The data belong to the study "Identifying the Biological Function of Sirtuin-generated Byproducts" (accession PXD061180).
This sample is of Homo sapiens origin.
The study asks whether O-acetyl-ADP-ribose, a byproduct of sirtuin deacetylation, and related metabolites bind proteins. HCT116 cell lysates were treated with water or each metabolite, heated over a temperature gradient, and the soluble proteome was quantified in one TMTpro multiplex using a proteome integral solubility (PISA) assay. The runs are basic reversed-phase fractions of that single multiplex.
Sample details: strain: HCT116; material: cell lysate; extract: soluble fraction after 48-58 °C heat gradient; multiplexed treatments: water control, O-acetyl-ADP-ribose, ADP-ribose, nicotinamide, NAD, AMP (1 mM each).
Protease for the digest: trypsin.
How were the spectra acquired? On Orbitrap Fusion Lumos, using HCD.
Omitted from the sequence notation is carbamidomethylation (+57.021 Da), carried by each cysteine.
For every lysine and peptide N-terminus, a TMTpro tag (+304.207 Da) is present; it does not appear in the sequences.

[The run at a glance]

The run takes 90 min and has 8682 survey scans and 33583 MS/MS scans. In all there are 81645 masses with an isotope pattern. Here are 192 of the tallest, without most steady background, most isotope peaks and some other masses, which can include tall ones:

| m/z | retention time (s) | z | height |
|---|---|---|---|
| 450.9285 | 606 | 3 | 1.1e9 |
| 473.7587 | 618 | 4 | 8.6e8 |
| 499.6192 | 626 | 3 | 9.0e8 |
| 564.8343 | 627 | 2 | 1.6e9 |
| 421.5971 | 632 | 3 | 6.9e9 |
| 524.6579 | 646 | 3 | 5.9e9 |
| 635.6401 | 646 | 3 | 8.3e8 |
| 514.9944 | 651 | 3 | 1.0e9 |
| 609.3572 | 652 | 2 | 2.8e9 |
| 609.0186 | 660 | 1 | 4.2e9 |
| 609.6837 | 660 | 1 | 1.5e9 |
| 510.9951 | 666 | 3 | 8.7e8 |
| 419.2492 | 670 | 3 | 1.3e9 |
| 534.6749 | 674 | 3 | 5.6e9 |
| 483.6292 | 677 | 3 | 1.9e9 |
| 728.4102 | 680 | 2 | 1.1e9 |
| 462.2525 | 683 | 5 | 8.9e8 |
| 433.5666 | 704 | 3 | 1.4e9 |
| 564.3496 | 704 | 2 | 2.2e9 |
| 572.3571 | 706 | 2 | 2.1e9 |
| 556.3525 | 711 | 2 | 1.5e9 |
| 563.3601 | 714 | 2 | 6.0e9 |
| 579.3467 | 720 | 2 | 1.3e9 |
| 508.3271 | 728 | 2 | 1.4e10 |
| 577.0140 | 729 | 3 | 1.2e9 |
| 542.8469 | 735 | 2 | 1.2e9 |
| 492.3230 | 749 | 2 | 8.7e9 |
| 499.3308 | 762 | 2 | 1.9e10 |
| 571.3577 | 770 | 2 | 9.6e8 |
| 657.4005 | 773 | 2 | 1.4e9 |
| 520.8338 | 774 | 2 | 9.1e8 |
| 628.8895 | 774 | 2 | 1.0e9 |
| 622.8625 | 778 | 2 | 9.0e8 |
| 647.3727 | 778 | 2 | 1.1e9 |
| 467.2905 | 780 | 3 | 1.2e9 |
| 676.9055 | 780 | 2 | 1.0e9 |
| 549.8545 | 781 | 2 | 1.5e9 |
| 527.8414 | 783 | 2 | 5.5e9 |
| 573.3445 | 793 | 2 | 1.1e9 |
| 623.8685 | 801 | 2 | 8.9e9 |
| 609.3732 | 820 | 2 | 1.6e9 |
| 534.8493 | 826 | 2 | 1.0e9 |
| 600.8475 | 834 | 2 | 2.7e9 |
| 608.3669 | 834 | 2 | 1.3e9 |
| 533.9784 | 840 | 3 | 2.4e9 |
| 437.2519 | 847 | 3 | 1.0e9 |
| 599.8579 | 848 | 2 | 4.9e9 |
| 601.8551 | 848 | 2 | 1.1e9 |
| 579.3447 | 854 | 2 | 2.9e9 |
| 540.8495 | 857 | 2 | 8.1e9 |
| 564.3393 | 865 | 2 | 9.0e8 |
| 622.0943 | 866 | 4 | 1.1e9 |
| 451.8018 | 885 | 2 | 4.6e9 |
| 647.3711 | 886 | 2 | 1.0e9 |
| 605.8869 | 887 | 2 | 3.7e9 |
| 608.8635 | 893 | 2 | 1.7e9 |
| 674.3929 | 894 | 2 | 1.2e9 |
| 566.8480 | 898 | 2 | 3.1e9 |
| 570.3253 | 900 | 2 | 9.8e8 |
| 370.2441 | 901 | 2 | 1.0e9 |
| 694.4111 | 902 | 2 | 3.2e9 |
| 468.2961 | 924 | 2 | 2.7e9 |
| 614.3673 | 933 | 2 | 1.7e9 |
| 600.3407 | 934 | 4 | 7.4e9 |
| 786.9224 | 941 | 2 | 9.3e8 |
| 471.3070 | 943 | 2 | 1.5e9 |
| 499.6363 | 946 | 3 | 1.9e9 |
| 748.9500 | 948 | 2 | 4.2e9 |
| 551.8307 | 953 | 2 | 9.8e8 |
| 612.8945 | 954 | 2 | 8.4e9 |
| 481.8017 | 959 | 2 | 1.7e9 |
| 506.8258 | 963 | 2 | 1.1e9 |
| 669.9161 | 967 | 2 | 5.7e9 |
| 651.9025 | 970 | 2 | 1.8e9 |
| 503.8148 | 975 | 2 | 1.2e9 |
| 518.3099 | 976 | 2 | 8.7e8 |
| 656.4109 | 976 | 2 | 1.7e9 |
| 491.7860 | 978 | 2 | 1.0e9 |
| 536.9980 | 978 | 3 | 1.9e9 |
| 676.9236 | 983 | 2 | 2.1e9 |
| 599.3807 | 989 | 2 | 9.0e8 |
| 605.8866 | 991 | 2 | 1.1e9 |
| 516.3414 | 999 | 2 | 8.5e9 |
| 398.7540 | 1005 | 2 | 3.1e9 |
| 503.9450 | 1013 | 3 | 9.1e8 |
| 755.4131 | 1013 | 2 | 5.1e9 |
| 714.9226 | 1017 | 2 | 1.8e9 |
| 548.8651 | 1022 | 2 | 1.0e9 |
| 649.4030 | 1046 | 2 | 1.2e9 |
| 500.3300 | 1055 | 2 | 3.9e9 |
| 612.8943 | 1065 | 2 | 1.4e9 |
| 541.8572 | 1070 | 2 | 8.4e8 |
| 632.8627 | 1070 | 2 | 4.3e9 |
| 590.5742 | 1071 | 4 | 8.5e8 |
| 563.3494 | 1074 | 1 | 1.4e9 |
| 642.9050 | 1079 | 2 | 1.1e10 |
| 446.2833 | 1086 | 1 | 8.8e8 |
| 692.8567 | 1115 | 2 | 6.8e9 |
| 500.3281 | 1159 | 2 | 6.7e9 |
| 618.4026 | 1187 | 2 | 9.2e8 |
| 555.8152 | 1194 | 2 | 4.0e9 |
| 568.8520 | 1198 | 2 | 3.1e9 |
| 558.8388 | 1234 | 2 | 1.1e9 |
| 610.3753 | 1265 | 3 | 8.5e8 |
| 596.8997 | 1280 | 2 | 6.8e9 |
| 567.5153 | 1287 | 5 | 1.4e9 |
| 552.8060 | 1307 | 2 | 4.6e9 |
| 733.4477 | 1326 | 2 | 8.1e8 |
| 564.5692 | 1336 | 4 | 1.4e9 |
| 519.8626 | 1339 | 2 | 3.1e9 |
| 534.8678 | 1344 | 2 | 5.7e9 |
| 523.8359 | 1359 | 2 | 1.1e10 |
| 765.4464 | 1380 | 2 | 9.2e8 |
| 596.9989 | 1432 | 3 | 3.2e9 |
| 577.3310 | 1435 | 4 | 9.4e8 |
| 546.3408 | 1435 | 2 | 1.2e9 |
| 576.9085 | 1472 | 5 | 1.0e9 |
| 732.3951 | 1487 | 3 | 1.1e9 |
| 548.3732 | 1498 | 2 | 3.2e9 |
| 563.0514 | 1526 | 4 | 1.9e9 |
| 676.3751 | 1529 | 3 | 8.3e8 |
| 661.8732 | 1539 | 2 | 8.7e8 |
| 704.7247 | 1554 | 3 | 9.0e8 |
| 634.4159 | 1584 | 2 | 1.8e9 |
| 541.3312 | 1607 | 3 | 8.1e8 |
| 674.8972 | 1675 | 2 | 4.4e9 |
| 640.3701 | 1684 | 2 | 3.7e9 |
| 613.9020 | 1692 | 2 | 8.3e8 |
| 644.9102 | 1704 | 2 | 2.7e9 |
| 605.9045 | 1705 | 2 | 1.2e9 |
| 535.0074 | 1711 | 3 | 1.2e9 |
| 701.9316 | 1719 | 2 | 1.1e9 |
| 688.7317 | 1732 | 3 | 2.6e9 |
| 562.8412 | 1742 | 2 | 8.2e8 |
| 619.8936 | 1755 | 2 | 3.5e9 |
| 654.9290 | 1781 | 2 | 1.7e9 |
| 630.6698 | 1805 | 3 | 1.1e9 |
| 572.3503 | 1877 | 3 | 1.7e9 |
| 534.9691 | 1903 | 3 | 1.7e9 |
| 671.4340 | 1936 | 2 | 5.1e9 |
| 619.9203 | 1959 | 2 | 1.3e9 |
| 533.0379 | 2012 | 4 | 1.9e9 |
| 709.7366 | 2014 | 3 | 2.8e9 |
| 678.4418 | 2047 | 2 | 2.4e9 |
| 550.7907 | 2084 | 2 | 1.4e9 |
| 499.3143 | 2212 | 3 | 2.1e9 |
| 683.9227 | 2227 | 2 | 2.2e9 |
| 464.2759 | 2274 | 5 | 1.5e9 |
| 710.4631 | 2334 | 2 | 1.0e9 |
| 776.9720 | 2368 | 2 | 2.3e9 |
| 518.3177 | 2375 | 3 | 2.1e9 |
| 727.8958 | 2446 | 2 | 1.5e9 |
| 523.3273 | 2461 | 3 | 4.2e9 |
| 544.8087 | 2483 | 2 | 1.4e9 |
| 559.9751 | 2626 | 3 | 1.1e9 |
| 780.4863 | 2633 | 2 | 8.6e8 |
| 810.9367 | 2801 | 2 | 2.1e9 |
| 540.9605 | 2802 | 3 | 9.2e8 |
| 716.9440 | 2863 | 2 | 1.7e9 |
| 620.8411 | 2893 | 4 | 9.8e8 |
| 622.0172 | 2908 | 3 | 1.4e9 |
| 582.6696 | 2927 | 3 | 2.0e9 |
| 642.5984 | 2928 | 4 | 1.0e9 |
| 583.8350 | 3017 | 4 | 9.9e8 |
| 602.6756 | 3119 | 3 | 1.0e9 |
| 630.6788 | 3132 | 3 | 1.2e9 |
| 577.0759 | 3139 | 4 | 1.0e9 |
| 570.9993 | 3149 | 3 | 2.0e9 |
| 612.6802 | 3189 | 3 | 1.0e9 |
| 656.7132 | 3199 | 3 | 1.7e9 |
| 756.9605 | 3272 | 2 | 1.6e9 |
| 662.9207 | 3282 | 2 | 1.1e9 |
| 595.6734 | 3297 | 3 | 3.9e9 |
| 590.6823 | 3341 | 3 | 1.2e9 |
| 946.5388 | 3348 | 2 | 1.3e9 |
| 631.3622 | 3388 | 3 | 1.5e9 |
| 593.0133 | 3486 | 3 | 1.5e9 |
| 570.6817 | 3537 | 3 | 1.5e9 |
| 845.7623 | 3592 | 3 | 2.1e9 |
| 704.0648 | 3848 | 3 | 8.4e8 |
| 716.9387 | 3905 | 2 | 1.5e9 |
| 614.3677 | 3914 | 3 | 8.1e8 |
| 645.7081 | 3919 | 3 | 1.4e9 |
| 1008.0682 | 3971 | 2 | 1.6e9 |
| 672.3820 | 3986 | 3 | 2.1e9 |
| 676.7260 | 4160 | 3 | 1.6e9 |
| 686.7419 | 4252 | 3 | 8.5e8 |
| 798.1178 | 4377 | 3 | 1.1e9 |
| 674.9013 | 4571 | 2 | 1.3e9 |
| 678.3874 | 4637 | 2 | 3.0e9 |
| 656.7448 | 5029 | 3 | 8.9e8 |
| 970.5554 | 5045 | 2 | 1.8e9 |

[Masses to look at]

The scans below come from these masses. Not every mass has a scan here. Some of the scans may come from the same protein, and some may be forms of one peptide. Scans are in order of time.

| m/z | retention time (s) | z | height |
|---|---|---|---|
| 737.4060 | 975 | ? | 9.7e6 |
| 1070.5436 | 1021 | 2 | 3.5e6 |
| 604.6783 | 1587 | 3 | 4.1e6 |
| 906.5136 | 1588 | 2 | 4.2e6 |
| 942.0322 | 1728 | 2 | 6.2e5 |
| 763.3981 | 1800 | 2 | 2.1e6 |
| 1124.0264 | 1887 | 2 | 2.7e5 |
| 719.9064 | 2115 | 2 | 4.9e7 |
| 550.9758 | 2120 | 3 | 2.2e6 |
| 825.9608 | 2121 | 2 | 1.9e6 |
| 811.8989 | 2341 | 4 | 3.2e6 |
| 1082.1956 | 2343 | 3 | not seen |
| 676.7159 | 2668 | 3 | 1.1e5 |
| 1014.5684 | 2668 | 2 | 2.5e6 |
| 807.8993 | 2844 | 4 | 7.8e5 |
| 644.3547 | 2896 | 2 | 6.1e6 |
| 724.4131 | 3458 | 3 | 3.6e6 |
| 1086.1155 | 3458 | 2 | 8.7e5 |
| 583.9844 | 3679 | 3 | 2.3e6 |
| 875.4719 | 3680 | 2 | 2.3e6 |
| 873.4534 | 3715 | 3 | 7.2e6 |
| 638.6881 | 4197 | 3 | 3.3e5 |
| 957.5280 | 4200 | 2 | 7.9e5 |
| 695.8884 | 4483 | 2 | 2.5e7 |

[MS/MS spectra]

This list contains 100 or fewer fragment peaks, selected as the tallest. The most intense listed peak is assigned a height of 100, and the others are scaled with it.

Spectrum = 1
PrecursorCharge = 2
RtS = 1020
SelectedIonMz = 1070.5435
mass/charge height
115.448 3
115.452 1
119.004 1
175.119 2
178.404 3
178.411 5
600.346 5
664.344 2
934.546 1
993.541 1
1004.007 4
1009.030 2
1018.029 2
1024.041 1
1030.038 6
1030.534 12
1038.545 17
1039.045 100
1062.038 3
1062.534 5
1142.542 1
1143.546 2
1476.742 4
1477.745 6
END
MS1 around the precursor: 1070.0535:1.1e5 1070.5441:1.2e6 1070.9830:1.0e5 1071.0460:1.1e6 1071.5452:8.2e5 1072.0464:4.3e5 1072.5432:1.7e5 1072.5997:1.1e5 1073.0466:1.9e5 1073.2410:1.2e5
Ions assigned: 175.119 [y1+], 600.346 [y6-CH4SO+], 664.344 [y6+], 934.546 [b5+], 1038.545 [precursor-CH4SO++], 1062.038 [precursor-NH3++], 1062.534 [precursor-NH3++ 13C], 1142.542 [y12-CH4SO+], 1143.546 [y12-CH4SO+ 13C], 1476.742 [b11+], 1477.745 [b11+ 13C]
Proposed peptide: SCILRPGGSEDASAM[+15.9949]LR
Confidence: 0.60
Other possibilities: none in contention

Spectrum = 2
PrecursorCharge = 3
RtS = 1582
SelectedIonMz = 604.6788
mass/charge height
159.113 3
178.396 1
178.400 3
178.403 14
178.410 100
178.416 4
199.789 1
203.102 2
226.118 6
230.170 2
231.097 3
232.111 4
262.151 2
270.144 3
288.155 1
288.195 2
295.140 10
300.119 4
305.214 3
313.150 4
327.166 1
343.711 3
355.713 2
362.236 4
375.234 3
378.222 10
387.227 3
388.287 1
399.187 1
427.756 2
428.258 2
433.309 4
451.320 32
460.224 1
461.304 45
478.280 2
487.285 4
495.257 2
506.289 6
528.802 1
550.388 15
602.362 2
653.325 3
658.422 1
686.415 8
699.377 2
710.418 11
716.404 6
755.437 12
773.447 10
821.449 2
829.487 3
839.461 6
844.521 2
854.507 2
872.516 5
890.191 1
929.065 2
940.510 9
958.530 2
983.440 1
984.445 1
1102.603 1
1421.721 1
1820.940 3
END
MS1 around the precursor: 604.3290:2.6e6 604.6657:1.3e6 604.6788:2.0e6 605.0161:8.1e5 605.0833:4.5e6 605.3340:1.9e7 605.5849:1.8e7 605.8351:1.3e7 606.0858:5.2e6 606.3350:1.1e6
Ions assigned: 203.102 [internal TE-CO], 226.118 [internal PQ], 231.097 [internal TE], 270.144 [internal SVT-H2O], 288.155 [internal SVT], 295.140 [internal PQS-H2O], 305.214 [whole tag], 313.150 [internal PQS], 355.713 [y3++], 362.236 [b1+], 433.309 [a2+], 451.320 [y1+], 461.304 [b2+], 550.388 [y2+], 658.422 [a4+], 686.415 [b4+], 710.418 [y3+], 755.437 [b5-H2O+], 773.447 [b5+], 821.449 [y4-H2O+], 839.461 [y4+], 844.521 [a6+], 854.507 [b6-H2O+], 872.516 [b6+], 940.510 [y5+], 1102.603 [b8+]
Proposed peptide: GVPQSVTECVK
Confidence: 0.99
Other possibilities: none in contention

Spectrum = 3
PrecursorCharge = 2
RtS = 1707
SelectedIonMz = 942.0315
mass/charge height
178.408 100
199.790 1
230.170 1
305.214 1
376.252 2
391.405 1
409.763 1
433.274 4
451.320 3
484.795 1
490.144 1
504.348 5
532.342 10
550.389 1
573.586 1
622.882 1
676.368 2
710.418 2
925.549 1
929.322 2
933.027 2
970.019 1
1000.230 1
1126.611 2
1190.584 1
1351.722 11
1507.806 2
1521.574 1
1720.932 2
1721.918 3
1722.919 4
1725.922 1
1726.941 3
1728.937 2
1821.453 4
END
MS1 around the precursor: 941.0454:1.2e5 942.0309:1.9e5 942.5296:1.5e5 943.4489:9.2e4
Compared with scan 2, this peptide measures about 71.03 Da heavier. Recurring here: scan 2's y1+, y2+ and y3+. Shifted by that mass: scan 2's b1+ to 433.274 (b2+ here), b2+ to 532.342 (b3+ here).
Ions assigned: 305.214 [whole tag], 376.252 [b1+], 433.274 [b2+], 451.320 [y1+], 504.348 [a3+], 532.342 [b3+], 550.389 [y2+], 676.368 [y9++], 710.418 [y3+], 925.549 [b7-H2O+], 933.027 [precursor-H2O++], 1126.611 [y7+], 1351.722 [y9+], 1507.806 [y11+]
Proposed peptide: AGVPQSVTECVK
Confidence: 0.99
Other possibilities: none in contention

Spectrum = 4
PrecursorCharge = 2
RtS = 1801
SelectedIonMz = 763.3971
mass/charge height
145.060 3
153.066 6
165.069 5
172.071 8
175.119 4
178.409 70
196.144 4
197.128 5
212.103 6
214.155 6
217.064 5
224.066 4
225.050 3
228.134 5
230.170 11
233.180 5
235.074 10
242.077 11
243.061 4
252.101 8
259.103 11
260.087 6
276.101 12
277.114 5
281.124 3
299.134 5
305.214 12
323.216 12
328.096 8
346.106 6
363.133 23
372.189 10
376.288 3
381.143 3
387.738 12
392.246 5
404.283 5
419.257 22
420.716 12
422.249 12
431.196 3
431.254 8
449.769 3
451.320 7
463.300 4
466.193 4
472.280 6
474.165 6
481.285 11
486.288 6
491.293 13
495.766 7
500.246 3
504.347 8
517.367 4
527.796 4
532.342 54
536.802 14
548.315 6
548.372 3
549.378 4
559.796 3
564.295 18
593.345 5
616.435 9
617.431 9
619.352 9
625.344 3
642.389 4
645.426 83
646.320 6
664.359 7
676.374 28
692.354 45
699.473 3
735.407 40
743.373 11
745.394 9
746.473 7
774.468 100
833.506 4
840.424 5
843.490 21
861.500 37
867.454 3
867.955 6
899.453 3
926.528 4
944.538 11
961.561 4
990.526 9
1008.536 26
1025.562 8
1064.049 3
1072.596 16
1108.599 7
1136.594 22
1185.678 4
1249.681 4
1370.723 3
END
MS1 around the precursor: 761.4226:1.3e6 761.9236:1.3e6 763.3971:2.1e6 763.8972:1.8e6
Ions assigned: 145.060 [y2-H2O+], 259.103 [y3-H2O+], 260.087 [y3-NH3+], 277.114 [y3+], 305.214 [whole tag], 363.133 [internal SM[+15.9949]Q], 372.189 [y4-H2O+], 419.257 [b1+], 500.246 [y5-H2O+], 504.347 [a2+], 532.342 [b2+], 617.431 [a3+], 645.426 [b3+], 746.473 [a4+], 774.468 [b4+], 833.506 [a5+], 843.490 [b5-H2O+], 861.500 [b5+], 944.538 [b6-CH4SO+], 990.526 [b6-H2O+], 1008.536 [b6+], 1072.596 [b7-CH4SO+], 1108.599 [a7+], 1136.594 [b7+], 1185.678 [b8-CH4SO+], 1249.681 [b8+]
Proposed peptide: NLIESM[+15.9949]QINGS
Confidence: 0.99
Other possibilities: none in contention

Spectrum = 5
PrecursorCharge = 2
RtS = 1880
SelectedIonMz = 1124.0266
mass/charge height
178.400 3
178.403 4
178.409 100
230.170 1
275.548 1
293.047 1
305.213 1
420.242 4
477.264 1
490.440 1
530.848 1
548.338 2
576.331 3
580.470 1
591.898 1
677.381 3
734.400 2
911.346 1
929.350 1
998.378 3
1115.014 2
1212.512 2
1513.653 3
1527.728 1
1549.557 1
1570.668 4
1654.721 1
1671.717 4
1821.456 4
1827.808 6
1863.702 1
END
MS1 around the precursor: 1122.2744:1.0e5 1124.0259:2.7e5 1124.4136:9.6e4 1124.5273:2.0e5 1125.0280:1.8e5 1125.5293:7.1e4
Ions assigned: 305.213 [whole tag], 420.242 [b1+], 477.264 [b2+], 548.338 [a3+], 576.331 [b3+], 677.381 [b4+], 734.400 [b5+], 911.346 [y8+], 998.378 [y9+], 1115.014 [precursor-H2O++], 1212.512 [y11+], 1513.653 [y14+], 1570.668 [y15+], 1671.717 [y16+], 1827.808 [y18+]
Proposed peptide: DGVTGPGFTLSGSCCQGSR
Confidence: 0.90
Other possibilities: none in contention

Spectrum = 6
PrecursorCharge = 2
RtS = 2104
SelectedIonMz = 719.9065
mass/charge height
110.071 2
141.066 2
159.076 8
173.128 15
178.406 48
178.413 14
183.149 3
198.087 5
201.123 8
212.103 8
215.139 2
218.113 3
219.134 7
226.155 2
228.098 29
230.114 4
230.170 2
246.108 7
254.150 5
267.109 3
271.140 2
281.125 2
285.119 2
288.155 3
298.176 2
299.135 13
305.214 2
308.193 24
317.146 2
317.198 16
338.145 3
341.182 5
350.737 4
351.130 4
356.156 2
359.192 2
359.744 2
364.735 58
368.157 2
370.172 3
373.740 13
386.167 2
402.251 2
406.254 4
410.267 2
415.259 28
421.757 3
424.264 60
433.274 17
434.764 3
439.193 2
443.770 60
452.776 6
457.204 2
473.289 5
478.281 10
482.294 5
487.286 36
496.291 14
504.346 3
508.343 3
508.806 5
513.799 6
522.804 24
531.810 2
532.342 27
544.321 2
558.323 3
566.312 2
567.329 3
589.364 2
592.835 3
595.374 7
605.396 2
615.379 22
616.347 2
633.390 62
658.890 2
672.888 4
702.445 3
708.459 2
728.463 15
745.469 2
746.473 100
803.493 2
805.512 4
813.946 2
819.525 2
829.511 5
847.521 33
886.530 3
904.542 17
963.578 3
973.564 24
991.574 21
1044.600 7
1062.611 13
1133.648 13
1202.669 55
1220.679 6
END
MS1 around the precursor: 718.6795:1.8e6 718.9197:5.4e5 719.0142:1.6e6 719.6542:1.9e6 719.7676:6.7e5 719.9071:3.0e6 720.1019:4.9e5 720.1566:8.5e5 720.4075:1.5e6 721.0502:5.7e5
Ions assigned: 141.066 [internal TG-H2O], 159.076 [internal TG], 201.123 [y2-H2O+], 212.103 [internal SAA-H2O], 215.139 [internal TI], 219.134 [y2+], 228.098 [internal TGS-H2O], 230.114 [internal SAA], 246.108 [internal TGS], 288.155 [y3-H2O+], 305.214 [whole tag], 317.146 [internal TGSA], 359.192 [y4-H2O+], 433.274 [b1+], 504.346 [a2+], 532.342 [b2+], 605.396 [a3+], 615.379 [b3-H2O+], 633.390 [b3+], 728.463 [b4-H2O+], 746.473 [b4+], 819.525 [a5+], 829.511 [b5-H2O+], 847.521 [b5+], 886.530 [b6-H2O+], 904.542 [b6+], 963.578 [a7+], 973.564 [b7-H2O+], 991.574 [b7+], 1044.600 [b8-H2O+], 1062.611 [b8+], 1133.648 [b9+], 1202.669 [b10-H2O+], 1220.679 [b10+]
Proposed peptide: QVTITGSAASIS
Confidence: 0.99
Other possibilities: none in contention

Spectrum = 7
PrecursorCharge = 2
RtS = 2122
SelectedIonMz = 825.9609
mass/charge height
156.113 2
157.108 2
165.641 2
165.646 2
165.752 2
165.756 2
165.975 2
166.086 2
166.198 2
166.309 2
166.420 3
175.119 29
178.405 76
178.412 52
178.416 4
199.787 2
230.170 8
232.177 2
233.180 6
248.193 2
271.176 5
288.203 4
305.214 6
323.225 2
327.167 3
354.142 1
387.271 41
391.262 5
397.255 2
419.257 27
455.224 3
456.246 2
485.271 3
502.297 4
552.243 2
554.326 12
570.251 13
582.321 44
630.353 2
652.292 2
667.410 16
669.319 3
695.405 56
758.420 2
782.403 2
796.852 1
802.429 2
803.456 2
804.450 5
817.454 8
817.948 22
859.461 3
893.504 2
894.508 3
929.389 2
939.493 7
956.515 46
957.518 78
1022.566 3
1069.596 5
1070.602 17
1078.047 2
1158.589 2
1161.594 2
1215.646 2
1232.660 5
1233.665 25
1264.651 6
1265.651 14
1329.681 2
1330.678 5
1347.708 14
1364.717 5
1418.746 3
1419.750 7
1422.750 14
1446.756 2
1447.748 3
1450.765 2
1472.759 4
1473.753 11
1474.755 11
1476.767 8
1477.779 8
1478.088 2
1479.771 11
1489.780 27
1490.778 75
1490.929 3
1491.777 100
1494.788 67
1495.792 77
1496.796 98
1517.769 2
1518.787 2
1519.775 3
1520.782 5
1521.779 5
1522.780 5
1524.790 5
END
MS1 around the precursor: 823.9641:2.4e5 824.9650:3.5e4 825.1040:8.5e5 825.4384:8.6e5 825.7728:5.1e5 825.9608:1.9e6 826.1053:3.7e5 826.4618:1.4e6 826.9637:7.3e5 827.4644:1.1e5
Ions assigned: 157.108 [y1-H2O+], 175.119 [y1+], 271.176 [y2-NH3+], 288.203 [y2+], 305.214 [whole tag], 327.167 [internal PTQ], 387.271 [y3+], 391.262 [a1+], 419.257 [b1+], 455.224 [internal PTQQ], 456.246 [internal QDVL], 485.271 [y4-NH3+], 502.297 [y4+], 554.326 [a2+], 570.251 [internal PTQQD], 582.321 [b2+], 630.353 [y5+], 667.410 [a3+], 669.319 [internal PTQQDV], 695.405 [b3+], 758.420 [y6+], 859.461 [y7+], 893.504 [b5+], 894.508 [b5+ 13C], 939.493 [y8-NH3+], 956.515 [y8+], 1069.596 [y9+], 1215.646 [y10-NH3+], 1232.660 [y10+], 1264.651 [b8+]
Proposed peptide: NYIPTQQDVLR
Confidence: 0.99
Other possibilities: none in contention

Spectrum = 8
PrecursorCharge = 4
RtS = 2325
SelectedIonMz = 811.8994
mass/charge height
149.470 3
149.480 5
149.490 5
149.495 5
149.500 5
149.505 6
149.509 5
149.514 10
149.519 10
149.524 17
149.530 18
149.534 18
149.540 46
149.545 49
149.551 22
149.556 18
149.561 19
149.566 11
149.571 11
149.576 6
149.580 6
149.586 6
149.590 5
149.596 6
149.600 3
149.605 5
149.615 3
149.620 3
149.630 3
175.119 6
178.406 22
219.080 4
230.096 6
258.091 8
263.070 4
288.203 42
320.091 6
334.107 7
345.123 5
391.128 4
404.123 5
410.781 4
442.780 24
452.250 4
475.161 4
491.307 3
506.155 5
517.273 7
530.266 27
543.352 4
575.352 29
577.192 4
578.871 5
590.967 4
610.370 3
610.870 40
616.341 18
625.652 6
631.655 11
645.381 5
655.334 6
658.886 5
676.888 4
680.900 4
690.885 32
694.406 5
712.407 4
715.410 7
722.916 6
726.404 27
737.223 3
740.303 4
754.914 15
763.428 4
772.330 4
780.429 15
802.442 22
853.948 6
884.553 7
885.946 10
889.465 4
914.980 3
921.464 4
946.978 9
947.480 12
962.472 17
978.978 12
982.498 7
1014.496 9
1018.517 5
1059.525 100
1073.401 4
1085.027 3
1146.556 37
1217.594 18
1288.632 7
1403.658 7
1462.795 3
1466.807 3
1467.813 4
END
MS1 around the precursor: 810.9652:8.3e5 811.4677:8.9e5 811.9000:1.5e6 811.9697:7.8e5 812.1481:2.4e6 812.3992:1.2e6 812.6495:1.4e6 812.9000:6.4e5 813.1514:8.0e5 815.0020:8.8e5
Ions assigned: 175.119 [y1+], 219.080 [internal M[+15.9949]A], 230.096 [internal PC-CO], 258.091 [internal PC], 263.070 [internal DM[+15.9949]], 288.203 [y2+], 320.091 [internal GDM[+15.9949]], 334.107 [internal DM[+15.9949]A], 345.123 [internal SPC], 391.128 [internal AGDM[+15.9949]], 404.123 [internal CAGD], 442.780 [b2++], 452.250 [b1+], 491.307 [b3++], 517.273 [y4+], 530.266 [y9++], 575.352 [b5++], 610.870 [b6++], 616.341 [y5+], 690.885 [b7++], 715.410 [y6+], 726.404 [b8++], 754.914 [b9++], 802.442 [y7+], 884.553 [b2+], 885.946 [b11++], 921.464 [b12++], 962.472 [y8+], 978.978 [b13++], 1014.496 [b14++], 1059.525 [y9+], 1085.027 [b16-NH3++], 1146.556 [y10+], 1217.594 [y11+], 1288.632 [y12+], 1403.658 [y13+]
Proposed peptide: M[+15.9949]KPPAACAGDM[+15.9949]ADAASPCSVVNDLR
Confidence: 0.99
Other possibilities: none in contention

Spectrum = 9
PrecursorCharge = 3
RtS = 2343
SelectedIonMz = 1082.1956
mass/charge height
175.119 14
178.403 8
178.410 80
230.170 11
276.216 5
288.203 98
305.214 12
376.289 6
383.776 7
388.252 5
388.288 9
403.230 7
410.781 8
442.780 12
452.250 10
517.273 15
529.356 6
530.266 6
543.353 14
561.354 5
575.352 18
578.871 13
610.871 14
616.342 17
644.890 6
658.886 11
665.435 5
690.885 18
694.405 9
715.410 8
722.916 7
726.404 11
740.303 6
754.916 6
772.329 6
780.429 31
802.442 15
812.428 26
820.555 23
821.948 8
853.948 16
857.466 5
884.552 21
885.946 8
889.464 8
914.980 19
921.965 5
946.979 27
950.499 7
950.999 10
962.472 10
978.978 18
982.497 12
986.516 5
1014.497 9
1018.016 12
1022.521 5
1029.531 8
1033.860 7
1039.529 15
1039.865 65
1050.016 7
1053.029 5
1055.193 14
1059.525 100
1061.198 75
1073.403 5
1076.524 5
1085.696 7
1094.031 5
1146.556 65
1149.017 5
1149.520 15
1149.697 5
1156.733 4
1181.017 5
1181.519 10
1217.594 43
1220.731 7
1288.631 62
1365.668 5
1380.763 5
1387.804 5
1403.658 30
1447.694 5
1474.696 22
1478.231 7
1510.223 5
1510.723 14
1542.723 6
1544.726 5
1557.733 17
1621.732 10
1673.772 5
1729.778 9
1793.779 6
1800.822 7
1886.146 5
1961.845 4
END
The same neutral mass as scan 8, in a different charge state and at about the same time. The peaks in common include scan 8's y7+, y8+, y9+, y9++, y10+, y11+, y12+ and y13+.
Ions assigned: 175.119 [y1+], 288.203 [y2+], 305.214 [whole tag], 403.230 [y3+], 442.780 [b2++], 452.250 [b1+], 517.273 [y4+], 530.266 [y9++], 575.352 [b5++], 610.871 [b6++], 616.342 [y5+], 690.885 [b7++], 715.410 [y6+], 726.404 [b8++], 754.916 [b9++], 802.442 [y7+], 812.428 [b10++], 820.555 [b2-CH4SO+], 884.552 [b2+], 885.946 [b11++], 962.472 [y8+], 978.978 [b13++], 1014.497 [b14++], 1050.016 [b15++], 1059.525 [y9+], 1076.524 [precursor-NH3+++], 1085.696 [b5-CH4SO+], 1146.556 [y10+], 1149.017 [y23-CH4SO++], 1149.697 [b5+], 1156.733 [b6-CH4SO+], 1181.017 [y23++], 1181.519 [y23++ 13C], 1217.594 [y11+], 1220.731 [b6+], 1288.631 [y12+], 1380.763 [b7+], 1387.804 [b8-CH4SO+], 1403.658 [y13+], 1474.696 [y14+], 1557.733 [y15-CH4SO+], 1621.732 [y15+], 1729.778 [y17-CH4SO+], 1793.779 [y17+], 1800.822 [y18-CH4SO+]
Proposed peptide: M[+15.9949]KPPAACAGDM[+15.9949]ADAASPCSVVNDLR
Confidence: 0.99
Other possibilities: none in contention

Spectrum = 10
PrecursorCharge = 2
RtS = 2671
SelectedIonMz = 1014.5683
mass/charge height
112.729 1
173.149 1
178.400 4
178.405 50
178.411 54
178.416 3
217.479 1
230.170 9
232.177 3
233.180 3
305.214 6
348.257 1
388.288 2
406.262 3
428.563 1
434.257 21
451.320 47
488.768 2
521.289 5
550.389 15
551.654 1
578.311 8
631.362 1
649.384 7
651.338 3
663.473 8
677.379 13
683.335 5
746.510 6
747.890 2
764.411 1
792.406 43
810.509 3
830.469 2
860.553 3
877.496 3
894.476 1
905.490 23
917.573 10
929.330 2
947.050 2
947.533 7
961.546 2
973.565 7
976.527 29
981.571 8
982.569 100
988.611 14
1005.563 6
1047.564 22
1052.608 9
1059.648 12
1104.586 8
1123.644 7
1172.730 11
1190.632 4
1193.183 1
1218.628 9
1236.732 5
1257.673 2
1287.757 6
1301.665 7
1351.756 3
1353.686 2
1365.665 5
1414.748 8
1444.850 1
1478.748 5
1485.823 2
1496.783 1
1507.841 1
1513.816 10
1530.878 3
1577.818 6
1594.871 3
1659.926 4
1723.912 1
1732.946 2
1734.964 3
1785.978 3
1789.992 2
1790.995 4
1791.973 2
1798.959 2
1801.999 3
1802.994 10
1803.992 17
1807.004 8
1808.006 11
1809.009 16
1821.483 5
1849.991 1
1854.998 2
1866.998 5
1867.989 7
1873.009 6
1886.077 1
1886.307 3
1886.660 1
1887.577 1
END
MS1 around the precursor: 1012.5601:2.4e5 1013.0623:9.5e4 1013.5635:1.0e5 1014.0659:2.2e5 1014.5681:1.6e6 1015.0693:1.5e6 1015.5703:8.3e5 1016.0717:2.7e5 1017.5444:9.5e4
Ions assigned: 305.214 [whole tag], 406.262 [a1+], 434.257 [b1+], 451.320 [y1+], 521.289 [b2+], 550.389 [y2+], 578.311 [b3+], 649.384 [a4+], 663.473 [y3+], 677.379 [b4+], 746.510 [y4-CH4SO+], 764.411 [a5+], 792.406 [b5+], 810.509 [y4+], 860.553 [y5-CH4SO+], 877.496 [a6+], 905.490 [b6+], 917.573 [y6-CH4SO+], 976.527 [b7+], 981.571 [y6+], 982.569 [precursor-CH4SO++], 988.611 [y7-CH4SO+], 1005.563 [precursor-H2O++], 1047.564 [b8+], 1052.608 [y7+], 1059.648 [y8-CH4SO+], 1104.586 [b9+], 1123.644 [y8+], 1172.730 [y9-CH4SO+], 1190.632 [a10+], 1218.628 [b10+], 1236.732 [y9+], 1287.757 [y10-CH4SO+], 1301.665 [b11-CH4SO+], 1351.756 [y10+], 1365.665 [b11+], 1414.748 [b12-CH4SO+], 1478.748 [b12+], 1507.841 [y12+], 1513.816 [b13-CH4SO+], 1530.878 [y13-CH4SO+], 1577.818 [b13+], 1594.871 [y13+]
Proposed peptide: ESGVDIAAGNM[+15.9949]LVK
Confidence: 0.99
Other possibilities: none in contention

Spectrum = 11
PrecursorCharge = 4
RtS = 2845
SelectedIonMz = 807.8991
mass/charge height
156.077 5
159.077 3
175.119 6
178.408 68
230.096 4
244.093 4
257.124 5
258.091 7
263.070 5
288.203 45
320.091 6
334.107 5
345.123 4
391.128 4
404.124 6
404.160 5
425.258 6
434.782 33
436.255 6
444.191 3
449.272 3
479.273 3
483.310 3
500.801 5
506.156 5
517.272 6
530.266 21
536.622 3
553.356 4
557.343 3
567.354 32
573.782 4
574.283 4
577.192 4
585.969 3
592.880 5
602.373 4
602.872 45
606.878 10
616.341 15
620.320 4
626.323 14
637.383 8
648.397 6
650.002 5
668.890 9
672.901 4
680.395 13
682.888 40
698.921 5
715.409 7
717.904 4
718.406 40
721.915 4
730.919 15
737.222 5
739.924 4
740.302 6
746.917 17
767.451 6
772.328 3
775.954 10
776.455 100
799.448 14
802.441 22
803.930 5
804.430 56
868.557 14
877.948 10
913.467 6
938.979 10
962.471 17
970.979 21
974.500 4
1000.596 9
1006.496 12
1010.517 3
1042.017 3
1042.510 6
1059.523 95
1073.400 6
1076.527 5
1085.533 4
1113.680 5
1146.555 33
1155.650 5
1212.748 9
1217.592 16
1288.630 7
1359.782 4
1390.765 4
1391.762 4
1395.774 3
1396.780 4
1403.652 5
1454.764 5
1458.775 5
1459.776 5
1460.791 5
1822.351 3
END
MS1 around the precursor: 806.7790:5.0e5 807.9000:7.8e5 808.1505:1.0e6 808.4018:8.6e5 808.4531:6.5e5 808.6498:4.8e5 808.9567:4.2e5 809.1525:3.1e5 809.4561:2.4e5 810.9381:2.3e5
Compared with scan 9, the neutral mass is about 16.00 Da lighter. Recurring here: that scan's y7+, y8+, y9+, y9++, y10+, y11+, y12+ and y13+. Shifted by that mass, divided by the ion's charge: that scan's b1+ to 436.255, b2+ to 868.557, b2++ to 434.782, b5++ to 567.354, b6++ to 602.872.
Ions assigned: 159.077 [internal AS], 175.119 [y1+], 230.096 [internal PC-CO], 244.093 [internal AGD], 258.091 [internal PC], 263.070 [internal DM[+15.9949]], 288.203 [y2+], 320.091 [internal GDM[+15.9949]], 334.107 [internal DM[+15.9949]A], 345.123 [internal SPC], 391.128 [internal AGDM[+15.9949]], 404.124 [internal CAGD], 434.782 [b2++], 436.255 [b1+], 444.191 [internal PCSV], 483.310 [b3++], 517.272 [y4+], 530.266 [y9++], 567.354 [b5++], 573.782 [y10++], 574.283 [y10++ 13C], 602.872 [b6++], 616.341 [y5+], 682.888 [b7++], 715.409 [y6+], 718.406 [b8++], 746.917 [b9++], 802.441 [y7+], 804.430 [b10++], 868.557 [b2+], 877.948 [b11++], 913.467 [b12++], 962.471 [y8+], 970.979 [b13++], 1006.496 [b14++], 1042.017 [b15++], 1042.510 [b15++ 13C], 1059.523 [y9+], 1076.527 [b16-H2O++], 1085.533 [b16++], 1146.555 [y10+], 1217.592 [y11+], 1288.630 [y12+], 1403.652 [y13+]
Proposed peptide: MKPPAACAGDM[+15.9949]ADAASPCSVVNDLR
Confidence: 0.99
Other possibilities: none in contention

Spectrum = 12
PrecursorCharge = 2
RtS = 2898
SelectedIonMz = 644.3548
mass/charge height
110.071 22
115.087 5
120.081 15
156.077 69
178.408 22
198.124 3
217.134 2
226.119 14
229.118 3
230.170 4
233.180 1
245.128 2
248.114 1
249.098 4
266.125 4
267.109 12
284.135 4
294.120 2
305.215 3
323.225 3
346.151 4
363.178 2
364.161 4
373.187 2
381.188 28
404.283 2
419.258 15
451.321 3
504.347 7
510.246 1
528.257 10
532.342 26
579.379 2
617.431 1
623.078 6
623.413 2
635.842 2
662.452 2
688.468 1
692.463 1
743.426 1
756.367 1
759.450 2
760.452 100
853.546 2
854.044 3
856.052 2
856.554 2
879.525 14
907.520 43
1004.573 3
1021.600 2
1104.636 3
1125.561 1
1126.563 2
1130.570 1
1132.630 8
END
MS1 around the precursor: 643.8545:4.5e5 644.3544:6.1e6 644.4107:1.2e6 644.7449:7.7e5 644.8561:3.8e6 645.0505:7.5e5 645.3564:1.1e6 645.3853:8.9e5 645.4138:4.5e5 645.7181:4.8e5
Ions assigned: 110.071 [immonium H], 120.081 [immonium F], 156.077 [y1+], 198.124 [internal PQ-CO], 217.134 [internal FP-CO], 226.119 [internal PQ], 229.118 [internal LD], 245.128 [internal FP], 266.125 [y2-H2O+], 267.109 [y2-NH3+], 284.135 [y2+], 305.215 [whole tag], 363.178 [y3-H2O+], 364.161 [y3-NH3+], 373.187 [internal FPQ], 381.188 [y3+], 419.258 [b1+], 504.347 [a2+], 510.246 [y4-H2O+], 528.257 [y4+], 532.342 [b2+], 617.431 [a3+], 635.842 [precursor-NH3++], 743.426 [b4-NH3+], 756.367 [y6+], 760.452 [b4+], 879.525 [a5+], 907.520 [b5+], 1004.573 [b6+], 1104.636 [a7+], 1132.630 [b7+]
Proposed peptide: NILDFPQH
Confidence: 0.99
Other possibilities: none in contention

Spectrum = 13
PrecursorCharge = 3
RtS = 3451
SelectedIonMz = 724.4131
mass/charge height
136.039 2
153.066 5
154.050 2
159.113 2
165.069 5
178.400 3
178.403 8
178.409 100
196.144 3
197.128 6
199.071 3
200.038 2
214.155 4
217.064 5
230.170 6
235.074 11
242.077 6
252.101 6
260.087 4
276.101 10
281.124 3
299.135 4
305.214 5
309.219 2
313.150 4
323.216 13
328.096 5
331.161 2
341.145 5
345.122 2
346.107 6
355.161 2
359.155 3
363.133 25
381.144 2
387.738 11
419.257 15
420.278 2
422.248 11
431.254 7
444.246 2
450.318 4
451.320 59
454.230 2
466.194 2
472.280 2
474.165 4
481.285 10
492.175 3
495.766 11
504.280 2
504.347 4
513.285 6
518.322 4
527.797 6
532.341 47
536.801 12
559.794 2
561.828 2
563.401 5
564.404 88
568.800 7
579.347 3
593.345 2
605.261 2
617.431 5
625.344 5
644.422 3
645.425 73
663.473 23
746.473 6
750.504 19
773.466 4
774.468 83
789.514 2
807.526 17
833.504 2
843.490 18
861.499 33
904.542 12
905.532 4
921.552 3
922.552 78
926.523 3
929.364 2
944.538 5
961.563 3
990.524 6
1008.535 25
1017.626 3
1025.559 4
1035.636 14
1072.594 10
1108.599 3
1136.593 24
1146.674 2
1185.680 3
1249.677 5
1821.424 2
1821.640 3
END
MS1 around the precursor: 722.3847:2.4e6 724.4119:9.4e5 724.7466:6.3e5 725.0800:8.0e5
Compared with scan 4, the neutral mass is about 645.44 Da heavier. The peaks in common include scan 4's b1+, b2+, b3+, b4+, b5+, b6+, b7+ and b8+. Moved by the same mass: scan 4's y3+ to 922.552 (y6+ here).
Ions assigned: 217.064 [internal SM[+15.9949]-H2O], 235.074 [internal SM[+15.9949]], 242.077 [internal N[+0.9840]GS-H2O], 260.087 [internal N[+0.9840]GS], 276.101 [internal M[+15.9949]Q], 305.214 [whole tag], 345.122 [internal SM[+15.9949]Q-H2O], 359.155 [internal N[+0.9840]GSV], 363.133 [internal SM[+15.9949]Q], 419.257 [b1+], 451.320 [y1+], 492.175 [internal ESM[+15.9949]Q], 504.347 [a2+], 518.322 [y7++], 532.341 [b2+], 564.404 [y2+], 617.431 [a3+], 645.425 [b3+], 663.473 [y3+], 746.473 [a4+], 750.504 [y4+], 774.468 [b4+], 789.514 [y5-H2O+], 807.526 [y5+], 833.504 [a5+], 843.490 [b5-H2O+], 861.499 [b5+], 904.542 [y6-H2O+], 905.532 [y6-NH3+], 922.552 [y6+], 944.538 [b6-CH4SO+], 990.524 [b6-H2O+], 1008.535 [b6+], 1017.626 [y7-H2O+], 1035.636 [y7+], 1072.594 [b7-CH4SO+], 1108.599 [a7+], 1136.593 [b7+], 1146.674 [y8-NH3+], 1185.680 [b8-CH4SO+], 1249.677 [b8+]
Proposed peptide: NLIESM[+15.9949]QIN[+0.9840]GSVLK
Confidence: 0.99
Other possibilities: none in contention

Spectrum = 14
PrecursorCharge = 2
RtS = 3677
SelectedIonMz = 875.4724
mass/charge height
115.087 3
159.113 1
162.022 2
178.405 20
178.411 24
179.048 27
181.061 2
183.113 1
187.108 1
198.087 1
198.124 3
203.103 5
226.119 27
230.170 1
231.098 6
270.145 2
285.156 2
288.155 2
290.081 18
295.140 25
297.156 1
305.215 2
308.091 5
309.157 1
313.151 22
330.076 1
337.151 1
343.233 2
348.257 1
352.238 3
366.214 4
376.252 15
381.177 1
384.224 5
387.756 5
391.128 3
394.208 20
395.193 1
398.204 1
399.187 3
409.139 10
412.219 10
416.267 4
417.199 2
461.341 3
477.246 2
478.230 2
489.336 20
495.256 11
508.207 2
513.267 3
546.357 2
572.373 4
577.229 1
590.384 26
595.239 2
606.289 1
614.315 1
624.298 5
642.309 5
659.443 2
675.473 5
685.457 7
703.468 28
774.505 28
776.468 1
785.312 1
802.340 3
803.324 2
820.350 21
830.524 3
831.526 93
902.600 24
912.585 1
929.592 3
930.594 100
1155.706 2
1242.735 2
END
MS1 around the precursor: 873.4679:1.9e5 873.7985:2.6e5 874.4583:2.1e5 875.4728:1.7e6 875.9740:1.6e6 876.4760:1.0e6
Ions assigned: 159.113 [internal SV-CO], 179.048 [y1+], 187.108 [internal SV], 198.124 [internal PQ-CO], 203.103 [internal TE-CO], 226.119 [internal PQ], 231.098 [internal TE], 270.145 [internal SVT-H2O], 288.155 [internal SVT], 290.081 [y2-H2O+], 295.140 [internal PQS-H2O], 305.215 [whole tag], 308.091 [y2+], 313.151 [internal PQS], 348.257 [a1+], 376.252 [b1+], 391.128 [y3-H2O+], 409.139 [y3+], 412.219 [internal VPQS], 417.199 [internal SVTE], 461.341 [a2+], 489.336 [b2+], 508.207 [y4+], 513.267 [internal PQSVT], 572.373 [b3-H2O+], 577.229 [y5-H2O+], 590.384 [b3+], 595.239 [y5+], 642.309 [internal PQSVTE], 675.473 [a4+], 685.457 [b4-H2O+], 703.468 [b4+], 774.505 [b5+], 802.340 [y7-H2O+], 803.324 [y7-NH3+], 820.350 [y7+], 831.526 [b6+], 902.600 [a7+], 912.585 [b7-H2O+], 930.594 [b7+], 1155.706 [b9+], 1242.735 [b10+]
Proposed peptide: AITIAGVPQSVTEC
Confidence: 0.99
Other possibilities: none in contention

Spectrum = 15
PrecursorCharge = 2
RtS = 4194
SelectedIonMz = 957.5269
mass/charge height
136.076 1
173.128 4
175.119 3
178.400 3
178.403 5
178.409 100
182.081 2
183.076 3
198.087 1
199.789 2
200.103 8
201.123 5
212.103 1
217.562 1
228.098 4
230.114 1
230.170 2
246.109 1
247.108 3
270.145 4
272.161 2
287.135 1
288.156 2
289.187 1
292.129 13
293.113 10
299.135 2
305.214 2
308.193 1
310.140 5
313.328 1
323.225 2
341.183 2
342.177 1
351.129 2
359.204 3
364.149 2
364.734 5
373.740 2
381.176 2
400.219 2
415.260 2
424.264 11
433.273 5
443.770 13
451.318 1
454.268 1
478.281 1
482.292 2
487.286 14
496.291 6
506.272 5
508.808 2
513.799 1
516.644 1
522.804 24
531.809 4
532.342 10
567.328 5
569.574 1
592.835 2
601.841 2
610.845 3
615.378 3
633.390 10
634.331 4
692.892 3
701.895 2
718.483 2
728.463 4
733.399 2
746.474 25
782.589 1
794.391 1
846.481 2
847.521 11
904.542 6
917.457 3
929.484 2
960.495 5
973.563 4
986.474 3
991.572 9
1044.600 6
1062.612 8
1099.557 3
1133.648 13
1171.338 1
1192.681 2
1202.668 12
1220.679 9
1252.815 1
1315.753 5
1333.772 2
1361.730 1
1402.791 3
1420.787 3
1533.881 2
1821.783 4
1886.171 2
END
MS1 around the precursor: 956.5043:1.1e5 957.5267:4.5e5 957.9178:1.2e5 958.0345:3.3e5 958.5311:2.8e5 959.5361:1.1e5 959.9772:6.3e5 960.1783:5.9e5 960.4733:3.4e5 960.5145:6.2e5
Relative to scan 6, this peptide measures about 475.24 Da heavier. Shared peaks include that scan's b3+, b4+, b5+, b6+, b7+, b8+, b9+ and b10+.
Ions assigned: 136.076 [immonium Y], 182.081 [y1+], 212.103 [internal SAA-H2O], 228.098 [internal TGS-H2O], 230.114 [internal SAA], 246.109 [internal TGS], 270.145 [internal SIS-H2O], 272.161 [internal ITG], 287.135 [internal GSAA], 288.156 [internal SIS], 292.129 [y2-H2O+], 293.113 [y2-NH3+], 305.214 [whole tag], 310.140 [y2+], 364.149 [y3-NH3+], 381.176 [y3+], 400.219 [internal SLAQ], 433.273 [b1+], 532.342 [b2+], 615.378 [b3-H2O+], 633.390 [b3+], 718.483 [a4+], 728.463 [b4-H2O+], 746.474 [b4+], 847.521 [b5+], 904.542 [b6+], 973.563 [b7-H2O+], 991.572 [b7+], 1044.600 [b8-H2O+], 1062.612 [b8+], 1133.648 [b9+], 1192.681 [a10+], 1202.668 [b10-H2O+], 1220.679 [b10+], 1315.753 [b11-H2O+], 1333.772 [b11+], 1402.791 [b12-H2O+], 1420.787 [b12+], 1533.881 [b13+]
Proposed peptide: QVTITGSAASISLAQY
Confidence: 0.99
Other possibilities: none in contention

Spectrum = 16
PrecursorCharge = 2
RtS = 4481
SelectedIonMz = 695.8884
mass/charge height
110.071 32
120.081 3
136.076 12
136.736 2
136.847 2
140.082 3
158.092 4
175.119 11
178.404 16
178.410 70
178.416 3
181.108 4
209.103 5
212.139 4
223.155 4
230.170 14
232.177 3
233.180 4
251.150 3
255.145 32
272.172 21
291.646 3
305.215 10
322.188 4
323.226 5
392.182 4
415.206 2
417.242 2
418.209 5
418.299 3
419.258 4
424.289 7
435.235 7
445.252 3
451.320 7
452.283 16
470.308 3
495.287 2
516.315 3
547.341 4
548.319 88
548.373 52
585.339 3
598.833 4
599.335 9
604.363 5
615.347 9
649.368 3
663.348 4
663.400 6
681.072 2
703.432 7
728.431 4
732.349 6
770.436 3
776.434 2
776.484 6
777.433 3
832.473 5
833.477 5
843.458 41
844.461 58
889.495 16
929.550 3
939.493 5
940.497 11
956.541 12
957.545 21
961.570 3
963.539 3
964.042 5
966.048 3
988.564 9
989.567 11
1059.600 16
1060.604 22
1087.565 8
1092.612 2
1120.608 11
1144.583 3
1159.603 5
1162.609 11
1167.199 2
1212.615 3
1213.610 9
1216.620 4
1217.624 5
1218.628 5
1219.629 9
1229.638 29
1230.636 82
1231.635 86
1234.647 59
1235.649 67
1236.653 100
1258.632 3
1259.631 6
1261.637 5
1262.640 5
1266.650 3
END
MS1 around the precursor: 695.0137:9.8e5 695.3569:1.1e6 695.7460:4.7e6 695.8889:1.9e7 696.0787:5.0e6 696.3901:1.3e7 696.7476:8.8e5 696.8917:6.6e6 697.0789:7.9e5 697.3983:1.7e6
Ions assigned: 120.081 [immonium F], 136.076 [immonium Y], 158.092 [y1-NH3+], 175.119 [y1+], 255.145 [y2-NH3+], 272.172 [y2+], 305.215 [whole tag], 392.182 [internal YLD], 418.209 [y3-NH3+], 424.289 [a1+], 435.235 [y3+], 452.283 [b1+], 548.319 [y4+], 615.347 [b2+], 663.348 [y5+], 728.431 [b3+], 776.434 [y6+], 843.458 [b4+], 939.493 [y7+], 956.541 [b5+]
Proposed peptide: FYLDLYPR
Confidence: 0.99
Other possibilities: none in contention

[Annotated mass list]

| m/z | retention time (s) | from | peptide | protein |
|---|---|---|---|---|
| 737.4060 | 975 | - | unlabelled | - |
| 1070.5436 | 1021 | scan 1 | SCILRPGGSEDASAM[+15.9949]LR (uncertain) | THOP1, if the peptide is right |
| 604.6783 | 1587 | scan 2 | GVPQSVTECVK | PCBP1 |
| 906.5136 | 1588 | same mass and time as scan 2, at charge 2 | GVPQSVTECVK | PCBP1 |
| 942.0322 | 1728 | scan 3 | AGVPQSVTECVK | PCBP1 |
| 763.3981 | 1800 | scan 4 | NLIESM[+15.9949]QINGS | GART |
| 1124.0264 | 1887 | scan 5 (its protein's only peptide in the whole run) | DGVTGPGFTLSGSCCQGSR | LYPD3 (rests on one peptide) |
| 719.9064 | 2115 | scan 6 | QVTITGSAASIS | PCBP1 (or a close relative) |
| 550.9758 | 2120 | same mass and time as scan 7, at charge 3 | NYIPTQQDVLR | GNAI3 (or a close relative) |
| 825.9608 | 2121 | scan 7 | NYIPTQQDVLR | GNAI3 (or a close relative) |
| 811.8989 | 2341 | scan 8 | M[+15.9949]KPPAACAGDM[+15.9949]ADAASPCSVVNDLR | THOP1 |
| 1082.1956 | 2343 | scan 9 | M[+15.9949]KPPAACAGDM[+15.9949]ADAASPCSVVNDLR | THOP1 |
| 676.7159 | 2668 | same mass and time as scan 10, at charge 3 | ESGVDIAAGNM[+15.9949]LVK | GART |
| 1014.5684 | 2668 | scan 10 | ESGVDIAAGNM[+15.9949]LVK | GART |
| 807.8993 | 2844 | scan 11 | MKPPAACAGDM[+15.9949]ADAASPCSVVNDLR | THOP1 |
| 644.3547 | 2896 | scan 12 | NILDFPQH | THOP1 |
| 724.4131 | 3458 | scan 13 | NLIESM[+15.9949]QIN[+0.9840]GSVLK | GART |
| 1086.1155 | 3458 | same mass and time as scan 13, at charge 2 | NLIESM[+15.9949]QIN[+0.9840]GSVLK | GART |
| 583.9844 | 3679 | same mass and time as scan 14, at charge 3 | AITIAGVPQSVTEC | PCBP1 |
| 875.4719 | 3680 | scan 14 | AITIAGVPQSVTEC | PCBP1 |
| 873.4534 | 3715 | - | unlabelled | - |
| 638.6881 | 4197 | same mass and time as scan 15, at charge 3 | QVTITGSAASISLAQY | PCBP1 (or a close relative) |
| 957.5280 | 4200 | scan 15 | QVTITGSAASISLAQY | PCBP1 (or a close relative) |
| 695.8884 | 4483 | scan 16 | FYLDLYPR | THOP1 (or a close relative) |

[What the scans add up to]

- Scans 2, 3, 6, 14 and 15: 5 peptides of Poly(rC)-binding protein 1 (PCBP1, Q15365). These scans cover residues 145-160 and 326-341 of its 356 residues. 2 of the peptides could also come from a close relative.
- Scans 4, 10 and 13: 3 peptides of Trifunctional purine biosynthetic protein adenosine-3 (GART, P22102). These scans cover residues 439-452 and 780-793 of its 1010 residues.
- Scans 8, 9, 11, 12 and 16: 3 peptides of Thimet oligopeptidase (THOP1, P52888). These scans cover residues 1-25, 80-87 and 411-418 of its 689 residues. 1 of the peptides could also come from a close relative. Scan 1 may belong here too.